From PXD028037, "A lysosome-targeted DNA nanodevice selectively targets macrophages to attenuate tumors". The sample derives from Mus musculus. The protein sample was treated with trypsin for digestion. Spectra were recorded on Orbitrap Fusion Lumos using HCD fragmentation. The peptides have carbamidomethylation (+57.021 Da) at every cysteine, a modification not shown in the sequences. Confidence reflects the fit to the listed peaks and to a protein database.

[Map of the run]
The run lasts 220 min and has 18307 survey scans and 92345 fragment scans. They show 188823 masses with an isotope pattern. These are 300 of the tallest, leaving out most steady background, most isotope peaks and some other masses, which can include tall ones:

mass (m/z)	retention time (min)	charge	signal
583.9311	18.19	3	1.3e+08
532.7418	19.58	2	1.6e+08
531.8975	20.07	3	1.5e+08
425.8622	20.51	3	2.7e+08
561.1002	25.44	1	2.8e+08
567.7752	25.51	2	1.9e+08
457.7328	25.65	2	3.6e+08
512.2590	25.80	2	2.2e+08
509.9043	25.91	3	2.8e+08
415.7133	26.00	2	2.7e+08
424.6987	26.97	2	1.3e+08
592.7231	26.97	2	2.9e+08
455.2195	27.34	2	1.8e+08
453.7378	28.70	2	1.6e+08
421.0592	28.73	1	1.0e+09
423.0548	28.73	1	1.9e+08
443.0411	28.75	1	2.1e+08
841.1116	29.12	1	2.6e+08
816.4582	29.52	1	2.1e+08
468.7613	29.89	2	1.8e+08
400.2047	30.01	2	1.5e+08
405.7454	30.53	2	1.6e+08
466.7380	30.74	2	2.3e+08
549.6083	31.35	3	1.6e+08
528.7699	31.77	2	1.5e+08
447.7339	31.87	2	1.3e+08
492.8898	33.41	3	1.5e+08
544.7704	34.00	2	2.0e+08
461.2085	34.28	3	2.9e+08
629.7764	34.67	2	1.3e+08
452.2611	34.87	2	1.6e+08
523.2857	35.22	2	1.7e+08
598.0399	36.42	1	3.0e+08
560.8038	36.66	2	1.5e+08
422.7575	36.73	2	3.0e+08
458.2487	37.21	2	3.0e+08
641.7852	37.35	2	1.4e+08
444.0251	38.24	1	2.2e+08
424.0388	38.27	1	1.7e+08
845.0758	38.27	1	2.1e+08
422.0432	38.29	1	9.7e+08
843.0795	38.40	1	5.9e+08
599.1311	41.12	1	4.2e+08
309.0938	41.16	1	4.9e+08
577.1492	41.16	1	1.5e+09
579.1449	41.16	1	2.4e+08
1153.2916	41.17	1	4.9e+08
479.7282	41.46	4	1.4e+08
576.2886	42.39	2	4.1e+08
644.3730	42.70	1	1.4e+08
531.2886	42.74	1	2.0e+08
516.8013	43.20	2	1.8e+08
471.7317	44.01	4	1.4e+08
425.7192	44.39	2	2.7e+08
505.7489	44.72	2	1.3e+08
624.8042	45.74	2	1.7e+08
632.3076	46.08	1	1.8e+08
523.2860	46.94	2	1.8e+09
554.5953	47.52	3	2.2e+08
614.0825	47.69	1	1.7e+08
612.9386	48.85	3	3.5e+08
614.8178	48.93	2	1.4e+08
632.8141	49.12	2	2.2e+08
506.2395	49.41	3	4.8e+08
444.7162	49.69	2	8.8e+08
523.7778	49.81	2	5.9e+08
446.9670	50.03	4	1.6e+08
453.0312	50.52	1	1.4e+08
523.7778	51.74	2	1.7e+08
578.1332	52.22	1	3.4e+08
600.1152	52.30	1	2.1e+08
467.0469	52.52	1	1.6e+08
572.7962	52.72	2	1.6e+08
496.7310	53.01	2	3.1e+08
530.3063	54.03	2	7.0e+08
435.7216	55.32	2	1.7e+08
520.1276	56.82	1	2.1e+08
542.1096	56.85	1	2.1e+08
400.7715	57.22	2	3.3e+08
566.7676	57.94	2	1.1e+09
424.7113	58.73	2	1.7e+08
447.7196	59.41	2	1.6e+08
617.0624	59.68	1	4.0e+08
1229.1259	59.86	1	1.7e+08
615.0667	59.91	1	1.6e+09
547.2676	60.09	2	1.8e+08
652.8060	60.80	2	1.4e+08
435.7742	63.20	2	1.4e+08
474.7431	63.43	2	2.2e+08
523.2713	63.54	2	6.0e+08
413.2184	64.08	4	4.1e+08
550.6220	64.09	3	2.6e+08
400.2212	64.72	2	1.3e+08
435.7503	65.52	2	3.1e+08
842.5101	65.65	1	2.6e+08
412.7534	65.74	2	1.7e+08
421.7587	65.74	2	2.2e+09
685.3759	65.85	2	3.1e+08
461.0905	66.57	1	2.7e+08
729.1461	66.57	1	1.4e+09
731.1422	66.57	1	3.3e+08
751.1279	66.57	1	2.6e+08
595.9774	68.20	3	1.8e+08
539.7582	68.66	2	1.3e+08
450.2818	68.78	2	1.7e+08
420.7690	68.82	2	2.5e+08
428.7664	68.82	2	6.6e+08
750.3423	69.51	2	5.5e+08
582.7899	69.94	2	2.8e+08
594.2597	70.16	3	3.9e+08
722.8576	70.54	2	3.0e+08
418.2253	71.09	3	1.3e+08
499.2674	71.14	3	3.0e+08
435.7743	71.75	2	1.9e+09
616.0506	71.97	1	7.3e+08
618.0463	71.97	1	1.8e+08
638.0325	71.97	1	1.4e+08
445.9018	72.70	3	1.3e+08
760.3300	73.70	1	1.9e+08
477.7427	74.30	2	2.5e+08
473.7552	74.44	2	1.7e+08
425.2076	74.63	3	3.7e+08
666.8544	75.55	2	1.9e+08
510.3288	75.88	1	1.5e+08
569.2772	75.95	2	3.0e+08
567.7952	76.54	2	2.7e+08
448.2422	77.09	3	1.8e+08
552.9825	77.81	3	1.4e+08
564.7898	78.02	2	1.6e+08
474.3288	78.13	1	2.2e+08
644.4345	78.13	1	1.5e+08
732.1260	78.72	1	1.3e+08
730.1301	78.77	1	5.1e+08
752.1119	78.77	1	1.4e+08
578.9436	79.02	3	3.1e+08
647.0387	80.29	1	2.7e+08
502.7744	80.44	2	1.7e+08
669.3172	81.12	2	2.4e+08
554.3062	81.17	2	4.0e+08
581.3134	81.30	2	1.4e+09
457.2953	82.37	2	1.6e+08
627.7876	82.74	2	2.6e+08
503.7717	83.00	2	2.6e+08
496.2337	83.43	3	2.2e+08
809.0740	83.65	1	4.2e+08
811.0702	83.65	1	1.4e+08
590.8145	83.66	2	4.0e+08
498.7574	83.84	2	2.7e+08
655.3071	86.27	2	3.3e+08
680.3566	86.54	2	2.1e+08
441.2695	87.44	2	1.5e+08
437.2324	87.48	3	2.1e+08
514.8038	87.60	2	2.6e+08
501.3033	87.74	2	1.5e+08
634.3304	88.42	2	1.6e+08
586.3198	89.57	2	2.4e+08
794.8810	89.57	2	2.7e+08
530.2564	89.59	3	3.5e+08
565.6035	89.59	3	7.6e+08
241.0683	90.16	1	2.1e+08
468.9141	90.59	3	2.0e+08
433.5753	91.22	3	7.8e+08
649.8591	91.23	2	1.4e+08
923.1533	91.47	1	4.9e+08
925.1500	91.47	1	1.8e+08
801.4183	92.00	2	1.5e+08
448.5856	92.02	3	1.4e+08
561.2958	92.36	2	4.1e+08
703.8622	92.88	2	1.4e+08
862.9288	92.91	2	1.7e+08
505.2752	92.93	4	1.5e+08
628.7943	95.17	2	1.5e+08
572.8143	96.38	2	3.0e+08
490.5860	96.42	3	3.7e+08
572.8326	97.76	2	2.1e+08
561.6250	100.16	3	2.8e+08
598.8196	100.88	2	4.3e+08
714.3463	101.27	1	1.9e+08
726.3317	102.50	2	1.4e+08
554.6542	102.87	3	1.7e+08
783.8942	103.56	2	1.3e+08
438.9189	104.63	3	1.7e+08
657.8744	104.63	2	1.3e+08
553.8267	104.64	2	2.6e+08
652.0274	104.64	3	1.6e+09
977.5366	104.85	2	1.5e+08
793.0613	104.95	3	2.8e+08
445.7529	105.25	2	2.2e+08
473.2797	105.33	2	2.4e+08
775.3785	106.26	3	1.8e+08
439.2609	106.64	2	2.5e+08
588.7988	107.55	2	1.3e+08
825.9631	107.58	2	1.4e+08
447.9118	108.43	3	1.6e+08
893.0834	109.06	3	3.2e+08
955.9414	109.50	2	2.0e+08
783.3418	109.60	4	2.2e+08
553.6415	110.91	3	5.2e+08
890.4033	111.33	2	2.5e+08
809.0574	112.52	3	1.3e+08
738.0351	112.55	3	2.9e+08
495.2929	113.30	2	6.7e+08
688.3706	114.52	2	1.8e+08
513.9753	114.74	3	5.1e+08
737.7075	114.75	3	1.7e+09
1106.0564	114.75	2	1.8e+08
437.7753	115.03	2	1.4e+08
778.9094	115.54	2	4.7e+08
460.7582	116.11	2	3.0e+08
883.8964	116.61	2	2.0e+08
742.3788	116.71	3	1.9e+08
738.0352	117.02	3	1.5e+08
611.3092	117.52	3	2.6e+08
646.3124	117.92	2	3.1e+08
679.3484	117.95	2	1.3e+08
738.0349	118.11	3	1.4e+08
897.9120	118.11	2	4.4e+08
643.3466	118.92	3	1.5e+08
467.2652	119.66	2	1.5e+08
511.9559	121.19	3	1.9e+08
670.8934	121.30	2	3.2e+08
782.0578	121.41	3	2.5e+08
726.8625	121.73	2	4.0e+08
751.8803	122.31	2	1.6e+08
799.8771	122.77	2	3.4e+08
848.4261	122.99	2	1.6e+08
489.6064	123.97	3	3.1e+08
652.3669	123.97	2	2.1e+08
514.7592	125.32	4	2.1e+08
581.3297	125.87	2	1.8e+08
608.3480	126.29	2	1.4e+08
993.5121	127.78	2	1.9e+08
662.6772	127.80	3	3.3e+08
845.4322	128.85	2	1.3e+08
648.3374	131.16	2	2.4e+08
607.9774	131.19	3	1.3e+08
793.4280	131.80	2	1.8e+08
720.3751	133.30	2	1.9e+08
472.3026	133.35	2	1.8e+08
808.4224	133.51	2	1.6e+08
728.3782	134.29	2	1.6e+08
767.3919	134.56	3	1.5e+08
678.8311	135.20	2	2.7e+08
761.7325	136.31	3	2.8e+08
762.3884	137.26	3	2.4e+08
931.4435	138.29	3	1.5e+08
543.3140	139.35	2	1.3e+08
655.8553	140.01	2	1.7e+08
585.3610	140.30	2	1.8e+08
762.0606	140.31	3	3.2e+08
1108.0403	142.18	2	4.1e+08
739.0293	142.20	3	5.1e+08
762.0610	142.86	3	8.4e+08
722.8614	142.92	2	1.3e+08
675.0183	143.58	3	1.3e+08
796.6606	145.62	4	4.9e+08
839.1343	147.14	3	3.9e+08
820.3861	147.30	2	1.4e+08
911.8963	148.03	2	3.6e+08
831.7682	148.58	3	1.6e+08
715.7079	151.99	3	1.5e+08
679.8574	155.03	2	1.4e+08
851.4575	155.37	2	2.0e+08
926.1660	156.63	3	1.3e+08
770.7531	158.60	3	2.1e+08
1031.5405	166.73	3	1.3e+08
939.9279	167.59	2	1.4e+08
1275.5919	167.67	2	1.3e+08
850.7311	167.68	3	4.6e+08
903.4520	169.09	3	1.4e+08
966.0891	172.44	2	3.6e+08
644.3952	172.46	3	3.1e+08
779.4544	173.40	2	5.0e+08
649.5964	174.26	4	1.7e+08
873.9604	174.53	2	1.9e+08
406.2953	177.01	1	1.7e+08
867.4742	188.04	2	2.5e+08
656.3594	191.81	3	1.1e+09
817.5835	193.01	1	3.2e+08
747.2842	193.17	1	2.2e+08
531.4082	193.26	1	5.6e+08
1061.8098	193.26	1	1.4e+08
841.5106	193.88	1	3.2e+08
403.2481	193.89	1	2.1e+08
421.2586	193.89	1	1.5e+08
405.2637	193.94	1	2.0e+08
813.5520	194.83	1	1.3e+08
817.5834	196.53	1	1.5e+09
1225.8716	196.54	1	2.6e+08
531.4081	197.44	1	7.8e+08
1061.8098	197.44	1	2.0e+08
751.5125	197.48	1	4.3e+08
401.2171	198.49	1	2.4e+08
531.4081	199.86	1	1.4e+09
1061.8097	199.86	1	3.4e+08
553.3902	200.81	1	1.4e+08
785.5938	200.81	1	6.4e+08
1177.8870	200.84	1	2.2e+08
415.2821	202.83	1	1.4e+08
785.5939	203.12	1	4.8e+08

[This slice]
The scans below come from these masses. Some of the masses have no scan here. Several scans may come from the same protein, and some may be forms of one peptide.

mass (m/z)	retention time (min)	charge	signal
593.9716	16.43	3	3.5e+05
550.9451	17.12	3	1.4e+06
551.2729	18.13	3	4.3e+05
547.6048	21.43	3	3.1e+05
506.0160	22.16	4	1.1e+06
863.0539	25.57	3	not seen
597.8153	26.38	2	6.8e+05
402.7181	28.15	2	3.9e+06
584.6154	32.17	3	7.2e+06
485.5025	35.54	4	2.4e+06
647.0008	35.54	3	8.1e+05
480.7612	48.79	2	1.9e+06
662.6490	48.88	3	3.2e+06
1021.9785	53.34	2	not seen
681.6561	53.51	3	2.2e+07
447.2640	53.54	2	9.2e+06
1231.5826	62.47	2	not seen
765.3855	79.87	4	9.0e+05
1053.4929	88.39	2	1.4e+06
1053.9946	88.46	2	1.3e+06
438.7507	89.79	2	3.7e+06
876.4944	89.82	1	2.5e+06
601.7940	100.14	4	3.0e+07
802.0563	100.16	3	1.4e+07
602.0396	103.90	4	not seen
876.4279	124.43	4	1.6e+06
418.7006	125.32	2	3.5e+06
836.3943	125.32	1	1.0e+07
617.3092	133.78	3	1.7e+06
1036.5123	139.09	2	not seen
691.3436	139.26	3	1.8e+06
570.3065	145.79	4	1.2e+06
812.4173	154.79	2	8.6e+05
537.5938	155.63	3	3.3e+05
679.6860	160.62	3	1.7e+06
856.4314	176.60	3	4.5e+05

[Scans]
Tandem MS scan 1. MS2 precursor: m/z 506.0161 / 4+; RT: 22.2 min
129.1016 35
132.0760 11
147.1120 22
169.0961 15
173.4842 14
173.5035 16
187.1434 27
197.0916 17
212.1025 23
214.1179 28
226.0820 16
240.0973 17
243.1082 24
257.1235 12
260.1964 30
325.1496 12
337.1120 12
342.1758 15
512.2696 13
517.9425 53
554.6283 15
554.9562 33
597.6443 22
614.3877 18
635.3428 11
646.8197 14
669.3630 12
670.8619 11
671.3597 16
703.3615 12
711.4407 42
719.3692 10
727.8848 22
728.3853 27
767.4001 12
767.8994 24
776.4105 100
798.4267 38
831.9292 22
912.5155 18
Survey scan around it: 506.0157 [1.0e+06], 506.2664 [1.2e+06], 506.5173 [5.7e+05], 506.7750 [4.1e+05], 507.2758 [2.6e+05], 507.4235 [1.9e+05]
Peptide call: VNQQPNANDKNSPPKEIK, probability 0.99
Peak assignments:
y1-H2O	129.1016
y1	147.1120
b2-NH3	197.0916
PN internal	212.1025
b2	214.1179
NQ internal	243.1082
QQ internal	257.1235
y2	260.1964
b3-NH3	325.1496
b3	342.1758
y14^3+	517.9425
y5	614.3877
y11^2+	635.3428
y12^2+	670.8619
y12^2+ isotope	671.3597
y6	711.4407
y13-NH3^2+	719.3692
y13^2+	727.8848
y13^2+ isotope	728.3853
y14-H2O^2+	767.4001
y14-NH3^2+	767.8994
y14^2+	776.4105
y15-NH3^2+	831.9292
y8	912.5155

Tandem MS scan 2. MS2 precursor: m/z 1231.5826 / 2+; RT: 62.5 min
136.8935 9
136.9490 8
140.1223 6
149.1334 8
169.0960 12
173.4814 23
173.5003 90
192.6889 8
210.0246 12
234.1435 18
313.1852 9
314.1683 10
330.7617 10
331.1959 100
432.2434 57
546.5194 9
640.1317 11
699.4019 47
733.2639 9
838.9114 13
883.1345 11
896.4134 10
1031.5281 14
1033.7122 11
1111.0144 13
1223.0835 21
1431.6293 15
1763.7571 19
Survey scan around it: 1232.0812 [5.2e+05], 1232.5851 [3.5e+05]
Peptide call: LEAIEDDSGRETDSSSAPAVTPSK, probability 0.90
Peak assignments:
AP internal	169.0960
y2	234.1435
y3-H2O	313.1852
b3	314.1683
y3	331.1959
y4	432.2434
y7	699.4019
y17^2+	838.9114
y18^2+	896.4134
y11	1031.5281
prec-NH3^2+	1223.0835
b13	1431.6293
b17	1763.7571

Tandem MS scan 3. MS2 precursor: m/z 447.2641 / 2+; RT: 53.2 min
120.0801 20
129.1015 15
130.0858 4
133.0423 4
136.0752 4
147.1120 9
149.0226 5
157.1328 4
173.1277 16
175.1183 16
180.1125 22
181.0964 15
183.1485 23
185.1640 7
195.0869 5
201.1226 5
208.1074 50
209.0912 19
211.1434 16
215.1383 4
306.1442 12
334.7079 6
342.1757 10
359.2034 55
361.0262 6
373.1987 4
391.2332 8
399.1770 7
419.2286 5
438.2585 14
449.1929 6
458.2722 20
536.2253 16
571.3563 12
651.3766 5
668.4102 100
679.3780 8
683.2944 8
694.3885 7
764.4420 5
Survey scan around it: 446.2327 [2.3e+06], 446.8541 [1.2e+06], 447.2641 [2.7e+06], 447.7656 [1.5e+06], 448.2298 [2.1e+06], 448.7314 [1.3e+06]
Peptide call: QPPLVPSR, probability 0.99
Peak assignments:
y1	175.1183
PL-CO internal	183.1485
b2-H2O	208.1074
b2-NH3	209.0912
PL internal	211.1434
b3-NH3	306.1442
y6^2+	334.7079
y3-NH3	342.1757
y3	359.2034
b4-NH3	419.2286
prec-H2O^2+	438.2585
y4	458.2722
y5	571.3563
y6-NH3	651.3766
y6	668.4102

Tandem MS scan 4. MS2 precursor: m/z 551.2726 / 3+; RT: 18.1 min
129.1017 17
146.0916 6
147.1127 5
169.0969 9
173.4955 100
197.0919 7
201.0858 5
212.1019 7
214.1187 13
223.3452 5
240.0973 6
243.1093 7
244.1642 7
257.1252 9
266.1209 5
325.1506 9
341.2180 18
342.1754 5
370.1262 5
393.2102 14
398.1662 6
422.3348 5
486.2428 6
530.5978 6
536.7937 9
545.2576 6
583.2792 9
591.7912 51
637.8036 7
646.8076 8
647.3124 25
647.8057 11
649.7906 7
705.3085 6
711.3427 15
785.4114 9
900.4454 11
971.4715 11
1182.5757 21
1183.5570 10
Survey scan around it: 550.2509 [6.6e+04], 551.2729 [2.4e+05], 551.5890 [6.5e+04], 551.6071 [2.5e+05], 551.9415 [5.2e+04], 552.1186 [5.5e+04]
Against scan 1, this peptide measures about 369.24 Da lighter. Shared peaks include that scan's b2, b3 and y1. Moved by the same mass, divided by the ion's charge: that scan's y12^2+ to 486.2428 (y9^2+ here), y14^2+ to 591.7912 (y11^2+ here).
Peptide call: VNQQPNAN(deam)DKNSPPK, probability 0.98
Peak assignments:
y1-H2O	129.1017
y1	147.1127
b2-NH3	197.0919
PN internal	212.1019
b2	214.1187
NQ internal	243.1093
y2	244.1642
QQ internal	257.1252
b3-NH3	325.1506
y3	341.2180
b3	342.1754
y7^2+	393.2102
PNAN(deam) internal	398.1662
y9^2+	486.2428
y11-NH3^2+	583.2792
y11^2+	591.7912
y12-H2O^2+	646.8076
y12-NH3^2+	647.3124
y13-NH3^2+	711.3427
y7	785.4114
y8	900.4454
y9	971.4715
y11	1182.5757

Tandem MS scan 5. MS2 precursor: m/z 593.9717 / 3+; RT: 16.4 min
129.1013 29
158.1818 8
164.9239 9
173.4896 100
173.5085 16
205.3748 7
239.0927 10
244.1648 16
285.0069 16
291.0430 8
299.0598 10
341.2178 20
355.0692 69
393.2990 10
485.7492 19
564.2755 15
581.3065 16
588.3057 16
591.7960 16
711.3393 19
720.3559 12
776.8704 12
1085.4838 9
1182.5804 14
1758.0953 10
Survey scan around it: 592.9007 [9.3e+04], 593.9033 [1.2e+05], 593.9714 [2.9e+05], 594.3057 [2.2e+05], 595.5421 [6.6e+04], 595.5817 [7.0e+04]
Compared with scan 4, this peptide measures about 128.10 Da heavier. Recurring here: scan 4's y2, y3, y11 and y11^2+.
Peptide call: KVNQQPN(deam)ANDKNSPPK, probability 0.75 or KVNQQPNANDKN(deam)SPPK, probability 0.05 or KVNQQPNAN(deam)DKNSPPK, probability 0.05
The doubt is over which residue is modified.
Peak assignments for the first candidate:
y1-H2O	129.1013
y2	244.1648
y3	341.2178
y9^2+	485.7492
b5-NH3	581.3065
prec-NH3^3+	588.3057
y11^2+	591.7960
b13-H2O^2+	711.3393
b13^2+	720.3559
y14^2+	776.8704
y11	1182.5804

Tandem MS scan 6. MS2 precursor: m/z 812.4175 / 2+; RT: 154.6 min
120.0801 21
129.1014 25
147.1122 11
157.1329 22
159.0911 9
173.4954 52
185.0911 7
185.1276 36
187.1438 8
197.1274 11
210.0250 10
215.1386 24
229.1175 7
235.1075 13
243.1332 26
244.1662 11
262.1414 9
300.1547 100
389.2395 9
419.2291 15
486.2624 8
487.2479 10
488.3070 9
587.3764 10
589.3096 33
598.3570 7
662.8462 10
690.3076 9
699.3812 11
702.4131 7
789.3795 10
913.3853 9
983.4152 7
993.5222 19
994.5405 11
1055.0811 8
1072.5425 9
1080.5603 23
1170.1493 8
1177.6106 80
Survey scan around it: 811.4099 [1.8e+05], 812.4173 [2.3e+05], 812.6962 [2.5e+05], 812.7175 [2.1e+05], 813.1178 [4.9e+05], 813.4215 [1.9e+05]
Peptide call: ALDFPSGSFDVVLEK, probability 0.99
Peak assignments:
Imm-F	120.0801
y1-H2O	129.1014
y1	147.1122
a2	157.1329
PS internal	185.0911
b2	185.1276
LE-CO internal	215.1386
LD internal	229.1175
SF internal	235.1075
LE internal	243.1332
b3	300.1547
y3	389.2395
y4	488.3070
y5	587.3764
y11^2+	589.3096
y12^2+	662.8462
y6	702.4131
y9	993.5222
y10	1080.5603
y11	1177.6106

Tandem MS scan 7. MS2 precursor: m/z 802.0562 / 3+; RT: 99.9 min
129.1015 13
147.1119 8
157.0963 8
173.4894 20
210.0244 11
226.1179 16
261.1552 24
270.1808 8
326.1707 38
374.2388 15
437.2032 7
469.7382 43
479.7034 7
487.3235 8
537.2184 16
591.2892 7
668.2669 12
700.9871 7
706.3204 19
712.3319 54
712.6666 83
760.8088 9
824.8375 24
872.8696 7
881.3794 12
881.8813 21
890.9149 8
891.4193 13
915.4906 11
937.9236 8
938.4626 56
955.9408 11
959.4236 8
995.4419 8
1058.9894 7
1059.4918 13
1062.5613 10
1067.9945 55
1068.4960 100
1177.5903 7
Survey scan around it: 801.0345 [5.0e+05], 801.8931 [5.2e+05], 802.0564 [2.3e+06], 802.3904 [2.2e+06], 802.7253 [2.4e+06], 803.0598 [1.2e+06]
Peptide call: VGIPQEHVDHDDFDANQLLNK, probability 0.99
Peak assignments:
a2	129.1015
y1	147.1119
b2	157.0963
y2	261.1552
b3	270.1808
y3	374.2388
y4	487.3235
PQEHV internal	591.2892
y18^3+	712.3319
y18^3+ isotope	712.6666
y15^2+	890.9149
y15^2+ isotope	891.4193
y8	915.4906
b17^2+	959.4236
y18-H2O^2+	1058.9894
y18-NH3^2+	1059.4918
y9	1062.5613
y18^2+	1067.9945
y18^2+ isotope	1068.4960
y10	1177.5903

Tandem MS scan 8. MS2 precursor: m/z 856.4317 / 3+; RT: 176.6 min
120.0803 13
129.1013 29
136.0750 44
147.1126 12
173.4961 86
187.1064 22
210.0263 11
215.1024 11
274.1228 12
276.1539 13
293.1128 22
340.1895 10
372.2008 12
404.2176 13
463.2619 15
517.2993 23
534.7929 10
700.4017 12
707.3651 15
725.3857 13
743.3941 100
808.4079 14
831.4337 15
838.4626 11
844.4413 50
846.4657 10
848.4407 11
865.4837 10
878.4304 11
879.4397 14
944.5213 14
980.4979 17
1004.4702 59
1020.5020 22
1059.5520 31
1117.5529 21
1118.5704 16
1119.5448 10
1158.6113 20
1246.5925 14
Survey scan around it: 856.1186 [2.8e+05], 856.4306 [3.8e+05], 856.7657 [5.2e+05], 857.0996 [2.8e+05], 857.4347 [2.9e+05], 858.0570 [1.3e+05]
Peptide call: DVKFPLMLDVYELCTPELQEK, probability 0.99
Peak assignments:
Imm-F	120.0803
y1-H2O	129.1013
Imm-Y	136.0750
y1	147.1126
a2	187.1064
b2	215.1024
LC internal	274.1228
y2	276.1539
YE internal	293.1128
y6^2+	372.2008
y3	404.2176
y4	517.2993
b6	700.4017
y6-H2O	725.3857
y6	743.3941
b7	831.4337
y7	844.4413
b8	944.5213
y8	1004.4702
b9	1059.5520
y9	1117.5529
b10	1158.6113
y10	1246.5925

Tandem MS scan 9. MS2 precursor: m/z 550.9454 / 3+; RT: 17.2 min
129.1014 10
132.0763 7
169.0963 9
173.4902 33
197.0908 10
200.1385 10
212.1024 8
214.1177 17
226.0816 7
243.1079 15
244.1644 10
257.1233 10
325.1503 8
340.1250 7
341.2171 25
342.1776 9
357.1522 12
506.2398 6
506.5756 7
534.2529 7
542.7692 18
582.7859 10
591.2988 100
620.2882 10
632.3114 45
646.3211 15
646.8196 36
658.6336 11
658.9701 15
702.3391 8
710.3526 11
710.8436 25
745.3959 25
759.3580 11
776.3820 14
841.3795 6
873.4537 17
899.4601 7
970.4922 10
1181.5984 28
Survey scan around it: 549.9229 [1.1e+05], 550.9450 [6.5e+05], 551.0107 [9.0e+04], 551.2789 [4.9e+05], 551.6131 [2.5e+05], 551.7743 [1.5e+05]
Relative to scan 4, the neutral mass is about 0.98 Da lighter. Recurring here: scan 4's b2, b3, y2 and y3. Shifted by that mass, divided by the ion's charge: scan 4's y8 to 899.4601, y9 to 970.4922, y11 to 1181.5984, y11^2+ to 591.2988.
Peptide call: VNQQPNANDKNSPPK, probability 0.99
Peak assignments:
y1-H2O	129.1014
b2-NH3	197.0908
PN internal	212.1024
b2	214.1177
NQ internal	243.1079
y2	244.1644
QQ internal	257.1233
b3-NH3	325.1503
y3	341.2171
b3	342.1776
y10-NH3^2+	534.2529
y10^2+	542.7692
y11-NH3^2+	582.7859
y11^2+	591.2988
y12-H2O^2+	646.3211
y12-NH3^2+	646.8196
y13-H2O^2+	710.3526
y13-NH3^2+	710.8436
y14^2+	776.3820
y8	899.4601
y9	970.4922
y11	1181.5984

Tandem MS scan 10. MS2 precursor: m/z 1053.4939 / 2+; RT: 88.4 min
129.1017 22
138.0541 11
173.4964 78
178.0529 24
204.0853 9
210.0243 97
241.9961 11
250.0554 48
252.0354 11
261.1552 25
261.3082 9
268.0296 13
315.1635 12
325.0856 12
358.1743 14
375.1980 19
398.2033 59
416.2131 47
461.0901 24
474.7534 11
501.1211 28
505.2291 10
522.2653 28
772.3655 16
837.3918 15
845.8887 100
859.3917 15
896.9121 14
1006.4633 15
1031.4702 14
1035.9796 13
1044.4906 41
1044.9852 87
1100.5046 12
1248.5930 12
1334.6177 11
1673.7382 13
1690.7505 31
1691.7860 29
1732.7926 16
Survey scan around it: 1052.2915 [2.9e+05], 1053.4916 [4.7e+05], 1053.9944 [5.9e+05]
Peptide call: KGETPPSGTSSAFSSYFNNK, probability 0.90
Peak assignments:
y1-H2O	129.1017
y2	261.1552
b3	315.1635
y3-NH3	358.1743
y3	375.1980
b4-H2O	398.2033
b4	416.2131
y4	522.2653
y6	772.3655
y16^2+	845.8887
y7	859.3917
y8	1006.4633
prec-H2O^2+	1044.4906
prec-NH3^2+	1044.9852
b14	1334.6177
y16-NH3	1673.7382
y16	1690.7505

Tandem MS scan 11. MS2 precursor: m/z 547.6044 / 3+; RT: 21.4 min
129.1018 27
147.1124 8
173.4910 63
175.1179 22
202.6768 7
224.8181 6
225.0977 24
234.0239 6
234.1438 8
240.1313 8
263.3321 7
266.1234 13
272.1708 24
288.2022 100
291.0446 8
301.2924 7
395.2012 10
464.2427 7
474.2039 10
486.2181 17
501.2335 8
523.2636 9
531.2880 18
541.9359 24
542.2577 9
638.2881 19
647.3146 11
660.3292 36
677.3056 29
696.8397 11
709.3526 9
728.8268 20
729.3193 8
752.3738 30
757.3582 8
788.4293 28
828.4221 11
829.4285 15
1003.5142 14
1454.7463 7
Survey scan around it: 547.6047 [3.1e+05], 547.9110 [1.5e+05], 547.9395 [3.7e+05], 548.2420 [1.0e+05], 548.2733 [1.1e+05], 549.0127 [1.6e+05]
Peptide call: HSGIQDSQKEQDLR, probability 0.99
Peak assignments:
y1	175.1179
b2	225.0977
y2	288.2022
b4	395.2012
EQDL internal	486.2181
b5	523.2636
y4	531.2880
b6	638.2881
y5	660.3292
b12^2+	677.3056
y13^2+	752.3738
y6	788.4293
y8	1003.5142

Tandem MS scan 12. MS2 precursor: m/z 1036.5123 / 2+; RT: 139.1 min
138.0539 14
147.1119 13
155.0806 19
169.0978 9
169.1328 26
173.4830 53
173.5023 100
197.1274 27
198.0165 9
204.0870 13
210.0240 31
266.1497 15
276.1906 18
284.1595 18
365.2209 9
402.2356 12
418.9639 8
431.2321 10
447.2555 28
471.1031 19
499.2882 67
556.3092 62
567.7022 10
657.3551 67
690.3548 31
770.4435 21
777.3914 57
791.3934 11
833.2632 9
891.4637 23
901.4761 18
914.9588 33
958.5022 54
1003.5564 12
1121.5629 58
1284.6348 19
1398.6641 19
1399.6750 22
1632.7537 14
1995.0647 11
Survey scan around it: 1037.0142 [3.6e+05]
Peptide call: ATAPVSFNYYGMITGPPASK, probability 0.99
Peak assignments:
y1	147.1119
b2-H2O	155.0806
AP internal	169.0978
PV-CO internal	169.1328
PV internal	197.1274
PPA internal	266.1497
PVS internal	284.1595
y4	402.2356
PVSF internal	431.2321
y5	499.2882
y6	556.3092
y7	657.3551
y8	770.4435
y9	901.4761
y17^2+	914.9588
y10	958.5022
y11	1121.5629
y12	1284.6348
y13	1398.6641
y13 isotope	1399.6750
y15	1632.7537

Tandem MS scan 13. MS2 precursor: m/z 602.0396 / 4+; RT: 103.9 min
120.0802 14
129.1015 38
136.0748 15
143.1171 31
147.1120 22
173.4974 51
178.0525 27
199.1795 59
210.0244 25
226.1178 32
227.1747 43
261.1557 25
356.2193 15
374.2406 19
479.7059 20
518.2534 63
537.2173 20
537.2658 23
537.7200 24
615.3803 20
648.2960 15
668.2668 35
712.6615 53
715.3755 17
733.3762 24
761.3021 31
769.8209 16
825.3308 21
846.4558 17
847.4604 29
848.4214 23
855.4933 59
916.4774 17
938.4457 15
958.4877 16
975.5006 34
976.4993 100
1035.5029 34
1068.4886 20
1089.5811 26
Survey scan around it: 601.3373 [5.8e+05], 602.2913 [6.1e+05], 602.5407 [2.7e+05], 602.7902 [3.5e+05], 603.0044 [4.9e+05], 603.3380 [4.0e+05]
Compared with scan 7, this peptide measures about 0.98 Da heavier. Shared peaks include scan 7's y1, y2 and y3. Shifted by that mass, divided by the ion's charge: scan 7's y8 to 916.4774, y18^2+ to 1068.4886, y18^3+ to 712.6615.
Peptide call: VGIPQEHVDHDDFDAN(deam)QLLNK, probability 0.85
Peak assignments:
Imm-F	120.0802
a2	129.1015
y1	147.1120
y2	261.1557
y3	374.2406
y5	615.3803
y18^3+	712.6615
y8	916.4774
b9	975.5006
y18^2+	1068.4886

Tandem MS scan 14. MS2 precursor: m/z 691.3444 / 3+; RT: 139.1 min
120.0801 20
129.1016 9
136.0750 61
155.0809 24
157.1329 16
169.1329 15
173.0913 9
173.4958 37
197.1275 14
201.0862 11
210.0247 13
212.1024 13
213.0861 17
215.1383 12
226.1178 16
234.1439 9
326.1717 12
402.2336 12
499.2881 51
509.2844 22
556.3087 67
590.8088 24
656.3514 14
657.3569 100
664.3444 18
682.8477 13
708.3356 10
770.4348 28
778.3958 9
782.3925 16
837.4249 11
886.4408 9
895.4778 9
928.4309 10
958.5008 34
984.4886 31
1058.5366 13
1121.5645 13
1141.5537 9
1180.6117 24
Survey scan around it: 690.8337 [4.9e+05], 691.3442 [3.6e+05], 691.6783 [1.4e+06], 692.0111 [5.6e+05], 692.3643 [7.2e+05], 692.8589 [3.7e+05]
The same neutral mass as scan 12, at another charge and at about the same time. Recurring here: scan 12's y4, y5, y6, y7, y8, y10 and y11.
Peptide call: ATAPVSFNYYGMITGPPASK, probability 0.90
Peak assignments:
Imm-F	120.0801
y1-H2O	129.1016
Imm-Y	136.0750
b2-H2O	155.0809
PV-CO internal	169.1329
b2	173.0913
PV internal	197.1275
IT internal	215.1383
b3-H2O	226.1178
y2	234.1439
y4	402.2336
y5	499.2881
y6	556.3087
y7	657.3569
PVSFNY internal	708.3356
y8	770.4348
y10	958.5008
y11	1121.5645

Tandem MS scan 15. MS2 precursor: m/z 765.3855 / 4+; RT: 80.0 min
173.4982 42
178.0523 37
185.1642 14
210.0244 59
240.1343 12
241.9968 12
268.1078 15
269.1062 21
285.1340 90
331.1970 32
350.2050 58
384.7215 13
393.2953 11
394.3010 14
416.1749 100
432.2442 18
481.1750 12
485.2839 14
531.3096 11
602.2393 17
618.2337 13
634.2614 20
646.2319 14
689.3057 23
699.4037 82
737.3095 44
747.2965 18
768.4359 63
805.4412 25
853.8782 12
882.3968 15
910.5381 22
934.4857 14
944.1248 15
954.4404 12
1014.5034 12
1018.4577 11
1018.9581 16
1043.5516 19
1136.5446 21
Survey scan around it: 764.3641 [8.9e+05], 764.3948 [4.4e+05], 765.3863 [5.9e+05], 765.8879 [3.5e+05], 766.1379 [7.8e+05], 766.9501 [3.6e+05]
Relative to scan 2, this peptide measures about 596.36 Da heavier. The peaks in common include scan 2's y3, y4 and y7. Moved by the same mass: scan 2's b3 to 910.5381 (b8 here).
Peptide call: VLQQKLEAIEDDSGRETDSSSAPAVTPSK, probability 0.90
Peak assignments:
a2	185.1642
APA internal	240.1343
y3	331.1970
y7^2+	350.2050
y4	432.2442
y5	531.3096
y7	699.4037
b8	910.5381
b18^2+	1014.5034
y20^2+	1018.4577
y20^2+ isotope	1018.9581
b21-NH3^2+	1136.5446

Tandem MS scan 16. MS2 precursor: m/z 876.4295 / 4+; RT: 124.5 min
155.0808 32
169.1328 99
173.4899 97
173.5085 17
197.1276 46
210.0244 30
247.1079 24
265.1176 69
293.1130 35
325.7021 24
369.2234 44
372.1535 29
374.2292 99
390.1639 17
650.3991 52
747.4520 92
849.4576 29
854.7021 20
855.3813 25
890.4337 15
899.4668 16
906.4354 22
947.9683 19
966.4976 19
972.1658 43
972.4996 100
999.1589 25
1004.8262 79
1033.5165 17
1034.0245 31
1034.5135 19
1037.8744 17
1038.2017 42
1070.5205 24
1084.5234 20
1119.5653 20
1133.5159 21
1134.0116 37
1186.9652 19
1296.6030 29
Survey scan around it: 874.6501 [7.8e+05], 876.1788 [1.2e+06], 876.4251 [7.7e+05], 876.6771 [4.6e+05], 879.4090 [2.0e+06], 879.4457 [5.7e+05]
Peptide call: unidentified

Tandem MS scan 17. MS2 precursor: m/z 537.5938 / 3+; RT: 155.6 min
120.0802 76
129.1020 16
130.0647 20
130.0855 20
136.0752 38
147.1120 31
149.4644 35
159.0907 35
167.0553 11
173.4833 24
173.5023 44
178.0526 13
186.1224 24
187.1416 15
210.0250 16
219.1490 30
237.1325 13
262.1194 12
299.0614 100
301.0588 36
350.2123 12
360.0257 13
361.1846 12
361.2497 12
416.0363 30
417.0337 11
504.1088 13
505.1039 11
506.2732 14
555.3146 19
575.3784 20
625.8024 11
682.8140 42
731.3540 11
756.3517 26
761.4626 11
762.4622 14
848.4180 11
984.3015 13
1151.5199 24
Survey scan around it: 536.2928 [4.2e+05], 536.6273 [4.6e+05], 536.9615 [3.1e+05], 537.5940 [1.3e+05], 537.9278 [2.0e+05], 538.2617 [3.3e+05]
Peptide call: VFNVFCLYGNVEK, carrying a sodium ion in place of a proton (+21.982 Da) at an undetermined site, probability 0.40
Peak assignments:
Imm-F	120.0802
y1-H2O	129.1020
y1-NH3	130.0855
Imm-Y	136.0752
y1	147.1120
a2	219.1490
b3	361.1846
y10^2+	625.8024
y11^2+	682.8140
y12^2+	756.3517
y9	1151.5199

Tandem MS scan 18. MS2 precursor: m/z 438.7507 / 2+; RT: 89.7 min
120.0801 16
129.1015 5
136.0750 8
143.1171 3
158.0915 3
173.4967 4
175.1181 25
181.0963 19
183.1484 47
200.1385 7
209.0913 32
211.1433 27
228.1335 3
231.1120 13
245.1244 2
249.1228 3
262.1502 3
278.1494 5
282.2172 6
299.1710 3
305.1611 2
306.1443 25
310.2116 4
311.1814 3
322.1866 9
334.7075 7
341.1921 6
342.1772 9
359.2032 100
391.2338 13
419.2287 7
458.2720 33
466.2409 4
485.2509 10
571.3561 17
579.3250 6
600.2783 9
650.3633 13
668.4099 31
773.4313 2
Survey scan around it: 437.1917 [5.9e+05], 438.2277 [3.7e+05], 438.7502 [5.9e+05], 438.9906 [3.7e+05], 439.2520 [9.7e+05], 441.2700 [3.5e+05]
Compared with scan 3, the neutral mass is about 17.03 Da lighter. Recurring here: that scan's y1, y3, y4, y5, y6 and y6^2+.
Peptide call: (pyro)-QPPLVPSR, probability 0.99
Peak assignments:
y1-NH3	158.0915
y1	175.1181
a2	181.0963
PL-CO internal	183.1484
b2	209.0913
PL internal	211.1433
y2-NH3	245.1244
y2	262.1502
a3	278.1494
b3	306.1443
PLV internal	310.2116
y6^2+	334.7075
y3-H2O	341.1921
y3-NH3	342.1772
y3	359.2032
a4	391.2338
b4	419.2287
y4	458.2720
y5	571.3561
y6	668.4099

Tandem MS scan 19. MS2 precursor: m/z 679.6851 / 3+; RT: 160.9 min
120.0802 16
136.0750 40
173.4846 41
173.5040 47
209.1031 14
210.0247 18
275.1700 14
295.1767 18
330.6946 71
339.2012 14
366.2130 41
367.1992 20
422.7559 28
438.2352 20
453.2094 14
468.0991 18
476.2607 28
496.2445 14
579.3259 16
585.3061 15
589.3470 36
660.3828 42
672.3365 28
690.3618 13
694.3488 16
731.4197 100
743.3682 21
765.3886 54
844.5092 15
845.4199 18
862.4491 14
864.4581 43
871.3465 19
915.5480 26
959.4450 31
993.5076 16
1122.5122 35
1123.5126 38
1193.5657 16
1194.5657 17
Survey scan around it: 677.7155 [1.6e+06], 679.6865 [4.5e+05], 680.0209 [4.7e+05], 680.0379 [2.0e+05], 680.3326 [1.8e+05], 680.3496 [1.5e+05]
Peptide call: HAPGLIAALAYDTASFYQK, probability 0.99
Peak assignments:
Imm-F	120.0802
Imm-Y	136.0750
b2	209.1031
y2	275.1700
b6^2+	295.1767
b7^2+	330.6946
APGL internal	339.2012
b8^2+	366.2130
b9^2+	422.7559
y3	438.2352
b5	476.2607
y4	585.3061
b6	589.3470
b7	660.3828
y5	672.3365
b8	731.4197
y6	743.3682
b9	844.5092
b10	915.5480
y8	959.4450
y9	1122.5122
y9 isotope	1123.5126

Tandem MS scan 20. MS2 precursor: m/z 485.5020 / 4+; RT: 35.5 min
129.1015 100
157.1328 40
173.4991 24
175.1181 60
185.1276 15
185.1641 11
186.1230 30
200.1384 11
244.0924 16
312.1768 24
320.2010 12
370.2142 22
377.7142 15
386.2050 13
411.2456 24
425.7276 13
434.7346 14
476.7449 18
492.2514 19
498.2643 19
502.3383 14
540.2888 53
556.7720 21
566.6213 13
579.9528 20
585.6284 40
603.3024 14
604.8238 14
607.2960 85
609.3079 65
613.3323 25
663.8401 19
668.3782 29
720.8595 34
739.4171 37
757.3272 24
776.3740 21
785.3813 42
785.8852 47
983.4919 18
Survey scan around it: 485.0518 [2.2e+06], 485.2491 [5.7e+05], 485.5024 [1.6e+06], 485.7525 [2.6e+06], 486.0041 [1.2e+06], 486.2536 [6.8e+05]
Peptide call: LAGKENITEDEAKEVHR, probability 0.99
Peak assignments:
a2	157.1328
y1	175.1181
b2	185.1276
GK internal	186.1230
AK internal	200.1384
EN internal	244.0924
y2	312.1768
y6^2+	370.2142
AGKE internal	386.2050
y3	411.2456
y7-H2O^2+	425.7276
y7^2+	434.7346
y8^2+	492.2514
y4	540.2888
y9^2+	556.7720
y14^3+	566.6213
y15^3+	585.6284
y10^2+	607.2960
y16^3+	609.3079
b6	613.3323
y11^2+	663.8401
y5	668.3782
y12^2+	720.8595
y6	739.4171
y13-H2O^2+	776.3740
y13^2+	785.3813
y13^2+ isotope	785.8852
y8	983.4919

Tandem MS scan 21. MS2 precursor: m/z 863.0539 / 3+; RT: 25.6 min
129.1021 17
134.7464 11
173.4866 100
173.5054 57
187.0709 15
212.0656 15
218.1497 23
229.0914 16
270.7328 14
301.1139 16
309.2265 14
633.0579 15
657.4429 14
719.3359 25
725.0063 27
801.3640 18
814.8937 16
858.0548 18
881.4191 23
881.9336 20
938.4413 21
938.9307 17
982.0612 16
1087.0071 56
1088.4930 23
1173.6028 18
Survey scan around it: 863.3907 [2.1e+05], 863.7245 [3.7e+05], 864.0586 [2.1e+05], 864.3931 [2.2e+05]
Peptide call: DANNPAEN(deam)GDAKTDQAQKAEGAGDAK, probability 0.55
Peak assignments:
y1-H2O	129.1021
b2	187.0709
y2	218.1497
b3	301.1139
y19^2+	938.4413
y22^2+	1087.0071
y12	1173.6028

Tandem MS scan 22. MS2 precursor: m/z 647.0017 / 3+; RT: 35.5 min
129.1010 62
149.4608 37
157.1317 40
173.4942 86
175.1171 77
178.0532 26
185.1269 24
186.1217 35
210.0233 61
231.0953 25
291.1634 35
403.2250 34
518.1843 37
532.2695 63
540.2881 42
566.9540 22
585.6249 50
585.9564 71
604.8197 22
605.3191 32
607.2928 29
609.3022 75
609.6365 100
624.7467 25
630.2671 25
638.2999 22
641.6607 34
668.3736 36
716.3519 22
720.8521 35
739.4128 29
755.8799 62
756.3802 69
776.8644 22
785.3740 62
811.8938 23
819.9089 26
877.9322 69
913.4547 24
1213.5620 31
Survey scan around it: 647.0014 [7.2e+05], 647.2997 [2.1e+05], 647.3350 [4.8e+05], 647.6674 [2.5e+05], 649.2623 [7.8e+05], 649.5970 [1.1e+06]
The same neutral mass as scan 20, at another charge and at about the same time. The peaks in common include scan 20's y4, y5, y6, y10^2+, y12^2+, y13^2+, y15^3+ and y16^3+.
Peptide call: LAGKENITEDEAKEVHR, probability 0.99
Peak assignments:
a2	157.1317
y1	175.1171
b2	185.1269
y4	540.2881
y15^3+	585.6249
y15^3+ isotope	585.9564
y10^2+	607.2928
y16^3+	609.3022
y16^3+ isotope	609.6365
y5	668.3736
y12^2+	720.8521
y6	739.4128
b14-H2O^2+	755.8799
b14-H2O^2+ isotope	756.3802
y13-NH3^2+	776.8644
y13^2+	785.3740
y15^2+	877.9322
y16^2+	913.4547
y10	1213.5620

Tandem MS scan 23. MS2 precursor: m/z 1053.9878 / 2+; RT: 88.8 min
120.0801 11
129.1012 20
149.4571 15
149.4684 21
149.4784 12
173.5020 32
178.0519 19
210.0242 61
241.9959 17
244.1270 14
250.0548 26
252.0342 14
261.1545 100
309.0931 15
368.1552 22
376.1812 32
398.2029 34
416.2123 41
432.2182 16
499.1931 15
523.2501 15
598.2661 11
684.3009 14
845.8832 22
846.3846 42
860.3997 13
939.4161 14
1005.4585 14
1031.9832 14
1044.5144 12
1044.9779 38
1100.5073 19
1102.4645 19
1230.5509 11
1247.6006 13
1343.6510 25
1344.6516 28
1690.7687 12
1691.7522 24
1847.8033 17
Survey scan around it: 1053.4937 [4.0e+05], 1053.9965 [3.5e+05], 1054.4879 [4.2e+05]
Compared with scan 10, the neutral mass is about 0.99 Da heavier. Recurring here: that scan's b4 and y2. Moved by the same mass, divided by the ion's charge: scan 10's y3 to 376.1812, y4 to 523.2501, y16 to 1691.7522, y16^2+ to 846.3846.
Peptide call: KGETPPSGTSSAFSSYFN(deam)NK, probability 0.90
Peak assignments:
Imm-F	120.0801
y1-H2O	129.1012
y2-NH3	244.1270
y2	261.1545
y3	376.1812
b4-H2O	398.2029
b4	416.2123
y4	523.2501
y16^2+	846.3846
prec-H2O^2+	1044.9779
b12	1100.5073
b13-NH3	1230.5509
y16	1691.7522

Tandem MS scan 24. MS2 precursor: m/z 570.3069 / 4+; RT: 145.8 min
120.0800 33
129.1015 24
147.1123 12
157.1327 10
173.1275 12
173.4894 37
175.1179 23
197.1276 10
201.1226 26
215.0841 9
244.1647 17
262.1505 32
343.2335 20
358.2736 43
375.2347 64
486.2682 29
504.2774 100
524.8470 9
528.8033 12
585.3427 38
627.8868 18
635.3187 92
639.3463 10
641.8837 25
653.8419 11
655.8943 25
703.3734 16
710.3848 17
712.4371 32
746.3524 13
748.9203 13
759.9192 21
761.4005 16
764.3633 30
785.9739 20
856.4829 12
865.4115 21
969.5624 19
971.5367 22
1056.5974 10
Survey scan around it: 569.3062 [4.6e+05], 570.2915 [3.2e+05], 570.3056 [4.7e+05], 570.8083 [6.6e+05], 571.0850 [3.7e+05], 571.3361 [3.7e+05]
Peptide call: VTIKKEDLELIMTEMEISR, probability 0.99
Peak assignments:
a2	173.1275
y1	175.1179
b2	201.1226
y2	262.1505
TIK internal	343.2335
y3	375.2347
y4-H2O	486.2682
y4	504.2774
b9^2+	528.8033
b10^2+	585.3427
y5	635.3187
b11^2+	641.8837
y6-H2O	746.3524
b13-H2O^2+	748.9203
y6	764.3633
y7	865.4115
b9	1056.5974

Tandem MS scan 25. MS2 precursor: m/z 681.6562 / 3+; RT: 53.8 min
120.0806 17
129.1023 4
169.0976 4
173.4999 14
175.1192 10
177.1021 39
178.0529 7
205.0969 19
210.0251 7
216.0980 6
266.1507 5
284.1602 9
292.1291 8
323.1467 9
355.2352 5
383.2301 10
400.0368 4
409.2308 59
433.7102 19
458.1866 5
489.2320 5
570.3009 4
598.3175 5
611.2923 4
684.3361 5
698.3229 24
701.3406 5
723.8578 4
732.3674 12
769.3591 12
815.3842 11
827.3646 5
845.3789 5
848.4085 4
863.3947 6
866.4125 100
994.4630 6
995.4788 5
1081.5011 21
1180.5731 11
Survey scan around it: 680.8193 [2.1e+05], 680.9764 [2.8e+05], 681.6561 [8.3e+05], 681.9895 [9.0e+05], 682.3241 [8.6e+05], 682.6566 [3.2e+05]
Peptide call: GFSSSNPSVVSQPASSDPHR, probability 0.99
Peak assignments:
Imm-F	120.0806
PA internal	169.0976
y1	175.1192
a2	177.1021
b2	205.0969
SQ internal	216.0980
PSV-H2O internal	266.1507
PSV internal	284.1602
b3	292.1291
PSVV internal	383.2301
y3	409.2308
y8^2+	433.7102
PASSD internal	458.1866
PSVVSQ internal	598.3175
y5	611.2923
y6	698.3229
y14-NH3^2+	723.8578
y14^2+	732.3674
y7	769.3591
b9-H2O	845.3789
y8-H2O	848.4085
b9	863.3947
y8	866.4125
y9	994.4630
y10	1081.5011
y11	1180.5731

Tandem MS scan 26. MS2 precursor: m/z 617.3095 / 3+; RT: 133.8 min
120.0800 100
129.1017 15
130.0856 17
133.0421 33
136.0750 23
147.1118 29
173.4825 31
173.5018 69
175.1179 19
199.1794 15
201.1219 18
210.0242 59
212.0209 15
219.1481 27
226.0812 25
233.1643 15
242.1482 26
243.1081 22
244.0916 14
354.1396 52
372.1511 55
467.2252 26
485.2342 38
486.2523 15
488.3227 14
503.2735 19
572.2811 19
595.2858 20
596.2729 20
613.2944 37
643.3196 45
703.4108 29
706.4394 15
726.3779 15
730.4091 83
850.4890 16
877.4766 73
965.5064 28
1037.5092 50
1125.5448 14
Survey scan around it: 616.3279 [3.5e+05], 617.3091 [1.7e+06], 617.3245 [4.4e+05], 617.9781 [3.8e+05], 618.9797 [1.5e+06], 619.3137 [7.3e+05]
Peptide call: ENQLQLSCFINQEVK, probability 0.99
Peak assignments:
Imm-F	120.0800
y1-H2O	129.1017
y1-NH3	130.0856
Imm-C(cam)	133.0421
y1	147.1118
LS internal	201.1219
b2-H2O	226.0812
QL internal	242.1482
NQ internal	243.1081
b2	244.0916
b3-H2O	354.1396
b3	372.1511
b4-H2O	467.2252
b4	485.2342
y4-NH3	486.2523
b5-H2O	595.2858
b5-NH3	596.2729
b5	613.2944
b6	726.3779
y6	730.4091
y7	877.4766
y8	1037.5092
Probably co-isolated: HTVYAALQDFSQVTLR, 3+, precursor 616.99. Ions: y1 175.1179, b5 572.2811, b6 643.3196, y6 703.4108, y8 965.5064

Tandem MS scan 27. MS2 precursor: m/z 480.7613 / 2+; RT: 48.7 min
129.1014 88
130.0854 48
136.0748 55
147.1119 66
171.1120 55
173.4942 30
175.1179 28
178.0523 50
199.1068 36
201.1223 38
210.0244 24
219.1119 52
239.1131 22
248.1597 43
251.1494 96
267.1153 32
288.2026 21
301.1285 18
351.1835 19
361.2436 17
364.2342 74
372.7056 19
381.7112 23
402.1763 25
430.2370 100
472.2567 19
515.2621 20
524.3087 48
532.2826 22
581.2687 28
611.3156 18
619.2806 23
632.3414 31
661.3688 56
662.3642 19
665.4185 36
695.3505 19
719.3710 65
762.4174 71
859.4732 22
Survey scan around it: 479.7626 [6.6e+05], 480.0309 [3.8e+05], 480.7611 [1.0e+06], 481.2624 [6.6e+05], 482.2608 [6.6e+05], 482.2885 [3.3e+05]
Peptide call: IGASWGELK, probability 0.99
Peak assignments:
y1-H2O	129.1014
y1-NH3	130.0854
y1	147.1119
b2	171.1120
y6-H2O^2+	351.1835
GASW internal	402.1763
prec-NH3^2+	472.2567
b5	515.2621
y5	632.3414
y6	719.3710

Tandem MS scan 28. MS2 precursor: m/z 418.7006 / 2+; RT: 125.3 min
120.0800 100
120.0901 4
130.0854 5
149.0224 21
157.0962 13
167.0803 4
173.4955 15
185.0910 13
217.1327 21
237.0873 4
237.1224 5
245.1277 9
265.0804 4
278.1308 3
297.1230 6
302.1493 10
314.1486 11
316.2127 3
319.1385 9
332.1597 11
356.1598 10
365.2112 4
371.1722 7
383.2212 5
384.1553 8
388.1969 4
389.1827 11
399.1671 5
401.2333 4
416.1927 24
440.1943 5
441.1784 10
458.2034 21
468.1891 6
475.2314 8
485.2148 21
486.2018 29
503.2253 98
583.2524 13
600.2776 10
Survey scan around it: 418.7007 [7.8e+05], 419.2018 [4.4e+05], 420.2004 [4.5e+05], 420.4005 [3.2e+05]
Peptide call: SPFGNPFA, probability 0.98
Peak assignments:
Imm-F	120.0800
a2	157.0962
b2-H2O	167.0803
b2	185.0910
PF-CO internal	217.1327
y2	237.1224
PF internal	245.1277
PFG internal	302.1493
b3-H2O	314.1486
FGN internal	319.1385
b3	332.1597
b4-H2O	371.1722
b4	389.1827
PFGN internal	416.1927
a5	475.2314
b5-H2O	485.2148
b5-NH3	486.2018
b5	503.2253
b6-NH3	583.2524
b6	600.2776

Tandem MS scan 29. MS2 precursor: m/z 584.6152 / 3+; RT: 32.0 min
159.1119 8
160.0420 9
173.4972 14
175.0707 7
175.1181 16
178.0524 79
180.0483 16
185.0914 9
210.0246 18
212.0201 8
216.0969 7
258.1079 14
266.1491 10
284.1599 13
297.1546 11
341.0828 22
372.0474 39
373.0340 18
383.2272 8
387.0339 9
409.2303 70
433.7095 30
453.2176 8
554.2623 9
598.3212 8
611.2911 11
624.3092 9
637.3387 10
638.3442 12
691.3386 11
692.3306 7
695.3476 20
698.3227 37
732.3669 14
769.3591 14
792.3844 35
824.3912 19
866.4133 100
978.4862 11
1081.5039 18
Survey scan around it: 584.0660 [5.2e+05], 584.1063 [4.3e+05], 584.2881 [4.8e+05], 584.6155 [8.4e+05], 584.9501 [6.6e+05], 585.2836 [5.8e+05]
Against scan 25, the neutral mass is about 291.12 Da lighter. Shared peaks include that scan's y3, y5, y6, y7, y8, y8^2+, y10 and y14^2+.
Peptide call: SSNPSVVSQPASSDPHR, probability 0.99
Peak assignments:
b2	175.0707
y1	175.1181
PS internal	185.0914
SQ internal	216.0969
PSV-H2O internal	266.1491
PSV internal	284.1599
QPA internal	297.1546
PSVV internal	383.2272
y3	409.2303
y8^2+	433.7095
b6-H2O	554.2623
PSVVSQ internal	598.3212
y5	611.2911
y6	698.3227
y14^2+	732.3669
y7	769.3591
y16-NH3^2+	824.3912
y8	866.4133
y10	1081.5039

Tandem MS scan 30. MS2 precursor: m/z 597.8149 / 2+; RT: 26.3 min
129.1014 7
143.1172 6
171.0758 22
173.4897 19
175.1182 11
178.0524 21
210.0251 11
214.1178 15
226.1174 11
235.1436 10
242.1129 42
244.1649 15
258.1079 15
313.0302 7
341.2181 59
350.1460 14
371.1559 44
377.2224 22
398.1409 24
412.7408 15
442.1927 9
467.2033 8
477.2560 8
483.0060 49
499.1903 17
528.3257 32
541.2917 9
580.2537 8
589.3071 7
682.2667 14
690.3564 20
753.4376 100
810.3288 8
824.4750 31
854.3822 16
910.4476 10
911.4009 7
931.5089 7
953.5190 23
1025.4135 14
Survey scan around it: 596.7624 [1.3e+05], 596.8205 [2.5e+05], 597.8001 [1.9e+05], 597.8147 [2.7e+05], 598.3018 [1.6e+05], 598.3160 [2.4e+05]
Peptide call: (ac)-AGAEAPQPQKR, probability 0.99
Peak assignments:
b2	171.0758
y1	175.1182
a3	214.1178
PQ internal	226.1174
b3	242.1129
GAE internal	258.1079
b4	371.1559
y6^2+	377.2224
y7^2+	412.7408
b5	442.1927
y4	528.3257
y10^2+	541.2917
prec-NH3^2+	589.3071
y6	753.4376
y7	824.4750
y8	953.5190

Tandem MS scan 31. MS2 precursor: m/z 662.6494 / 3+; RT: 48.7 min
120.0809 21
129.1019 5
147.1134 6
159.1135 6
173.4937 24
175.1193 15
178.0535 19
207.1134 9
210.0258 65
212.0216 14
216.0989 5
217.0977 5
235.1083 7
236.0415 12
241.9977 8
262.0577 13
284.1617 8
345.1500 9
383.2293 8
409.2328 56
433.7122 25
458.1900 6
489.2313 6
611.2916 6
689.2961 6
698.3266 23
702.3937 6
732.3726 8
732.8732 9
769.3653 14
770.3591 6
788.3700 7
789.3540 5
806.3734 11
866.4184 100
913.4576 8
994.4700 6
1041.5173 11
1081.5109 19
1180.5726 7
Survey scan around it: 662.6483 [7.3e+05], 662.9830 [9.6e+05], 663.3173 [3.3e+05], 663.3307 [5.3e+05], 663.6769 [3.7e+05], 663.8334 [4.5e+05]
Relative to scan 25, this peptide measures about 57.02 Da lighter. Recurring here: scan 25's y6, y7, y8, y8^2+, y9, y10, y11 and y14^2+. Moved by the same mass: scan 25's b3 to 235.1083 (b2 here), b9 to 806.3734 (b8 here).
Peptide call: FSSSNPSVVSQPASSDPHR, probability 0.99
Peak assignments:
Imm-F	120.0809
y1	175.1193
a2	207.1134
SQ internal	216.0989
b2-H2O	217.0977
b2	235.1083
PSV internal	284.1617
PSVV internal	383.2293
y3	409.2328
y8^2+	433.7122
PASSD internal	458.1900
y9-NH3^2+	489.2313
y5	611.2916
b7-H2O	689.2961
y6	698.3266
y14^2+	732.3726
y14^2+ isotope	732.8732
y7	769.3653
b8-H2O	788.3700
b8-NH3	789.3540
b8	806.3734
y8	866.4184
y9	994.4700
y10	1081.5109
y11	1180.5726

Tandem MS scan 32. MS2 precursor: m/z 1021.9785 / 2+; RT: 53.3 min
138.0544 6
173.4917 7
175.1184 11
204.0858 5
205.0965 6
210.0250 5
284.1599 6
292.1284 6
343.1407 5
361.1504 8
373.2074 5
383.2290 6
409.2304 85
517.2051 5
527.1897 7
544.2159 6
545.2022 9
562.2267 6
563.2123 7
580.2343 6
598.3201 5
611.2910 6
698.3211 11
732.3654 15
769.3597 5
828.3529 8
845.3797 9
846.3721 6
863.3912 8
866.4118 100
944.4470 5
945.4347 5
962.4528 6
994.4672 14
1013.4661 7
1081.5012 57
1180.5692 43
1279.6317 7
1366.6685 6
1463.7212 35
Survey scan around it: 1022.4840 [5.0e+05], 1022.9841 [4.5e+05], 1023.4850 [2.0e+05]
Same neutral mass as scan 25, at another charge and at about the same time. The peaks in common include that scan's y5, y6, y7, y8, y9, y10, y11 and y14^2+.
Peptide call: GFSSSNPSVVSQPASSDPHR, probability 0.99
Peak assignments:
y1	175.1184
b2	205.0965
PSV internal	284.1599
b3	292.1284
b4-H2O	361.1504
SVVS internal	373.2074
PSVV internal	383.2290
y3	409.2304
b6-H2O	562.2267
b6-NH3	563.2123
b6	580.2343
PSVVSQ internal	598.3201
y5	611.2910
y6	698.3211
y14^2+	732.3654
y7	769.3597
b9-H2O	845.3797
b9	863.3912
y8	866.4118
b10-H2O	944.4470
b10-NH3	945.4347
b10	962.4528
y9	994.4672
prec-NH3^2+	1013.4661
y10	1081.5012
y11	1180.5692
y12	1279.6317
y13	1366.6685
y14	1463.7212

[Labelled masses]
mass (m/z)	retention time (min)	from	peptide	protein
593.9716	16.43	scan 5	KVNQQPN(deam)ANDKNSPPK (site uncertain)	Usp14
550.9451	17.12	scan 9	VNQQPNANDKNSPPK	Usp14
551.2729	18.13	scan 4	VNQQPNAN(deam)DKNSPPK	Usp14
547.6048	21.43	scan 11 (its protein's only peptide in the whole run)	HSGIQDSQKEQDLR	Aatk (rests on one peptide)
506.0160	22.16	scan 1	VNQQPNANDKNSPPKEIK	Usp14
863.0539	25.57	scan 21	DANNPAEN(deam)GDAKTDQAQKAEGAGDAK (uncertain)	Hmgn2, if the peptide is right
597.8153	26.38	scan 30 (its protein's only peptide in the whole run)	(ac)-AGAEAPQPQKR	Mettl1 (rests on one peptide)
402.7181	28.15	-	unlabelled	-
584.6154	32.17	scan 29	SSNPSVVSQPASSDPHR	Dab2
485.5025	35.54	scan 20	LAGKENITEDEAKEVHR	Brox
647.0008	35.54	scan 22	LAGKENITEDEAKEVHR	Brox
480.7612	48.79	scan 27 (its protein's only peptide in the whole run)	IGASWGELK	Polq (rests on one peptide)
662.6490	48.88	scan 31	FSSSNPSVVSQPASSDPHR	Dab2
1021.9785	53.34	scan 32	GFSSSNPSVVSQPASSDPHR	Dab2
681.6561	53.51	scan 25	GFSSSNPSVVSQPASSDPHR	Dab2
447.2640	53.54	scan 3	QPPLVPSR	Dab2
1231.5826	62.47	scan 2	LEAIEDDSGRETDSSSAPAVTPSK	Usp14
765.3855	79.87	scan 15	VLQQKLEAIEDDSGRETDSSSAPAVTPSK	Usp14
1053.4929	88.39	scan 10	KGETPPSGTSSAFSSYFNNK	Dab2
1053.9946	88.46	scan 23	KGETPPSGTSSAFSSYFN(deam)NK	Dab2
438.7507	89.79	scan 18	(pyro)-QPPLVPSR	Dab2
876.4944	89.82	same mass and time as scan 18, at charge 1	(pyro)-QPPLVPSR	Dab2
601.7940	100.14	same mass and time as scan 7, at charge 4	VGIPQEHVDHDDFDANQLLNK	Dab2
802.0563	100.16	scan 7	VGIPQEHVDHDDFDANQLLNK	Dab2
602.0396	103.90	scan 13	VGIPQEHVDHDDFDAN(deam)QLLNK	Dab2
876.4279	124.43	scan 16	unlabelled	-
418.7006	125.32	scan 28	SPFGNPFA	Dab2
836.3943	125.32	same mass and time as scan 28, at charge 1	SPFGNPFA	Dab2
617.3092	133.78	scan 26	ENQLQLSCFINQEVK	Usp14
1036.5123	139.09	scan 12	ATAPVSFNYYGMITGPPASK	Brox
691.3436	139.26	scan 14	ATAPVSFNYYGMITGPPASK	Brox
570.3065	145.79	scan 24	VTIKKEDLELIMTEMEISR	Hypk
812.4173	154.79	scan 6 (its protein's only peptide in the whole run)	ALDFPSGSFDVVLEK	Eef1akmt4 (or a close relative) (rests on one peptide)
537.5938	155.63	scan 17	VFNVFCLYGNVEK with a sodium ion in place of a proton (+21.982 Da); the site is not settled (only a guess)	Hnrnpl, if the peptide is right
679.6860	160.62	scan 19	HAPGLIAALAYDTASFYQK	Brox
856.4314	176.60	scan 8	DVKFPLMLDVYELCTPELQEK	Usp14

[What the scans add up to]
- Scans 1, 2, 4, 5, 8, 9, 15 and 26: 7 peptides of Ubiquitin carboxyl-terminal hydrolase 14 (Usp14, Q9JMA1). These scans cover residues 210-238, 270-284, 346-366 and 381-399 of its 493 residues.
- Scans 3, 7, 10, 13, 18, 23, 25, 28, 29, 31 and 32: 7 peptides of Disabled homolog 2 (Dab2, P98078). These scans cover residues 660-708 and 739-766 of its 766 residues.
- Scans 12, 14, 19, 20 and 22: 3 peptides of BRO1 domain-containing protein BROX (Brox, Q8K2Q7). These scans cover residues 12-31, 129-145 and 204-222 of its 411 residues.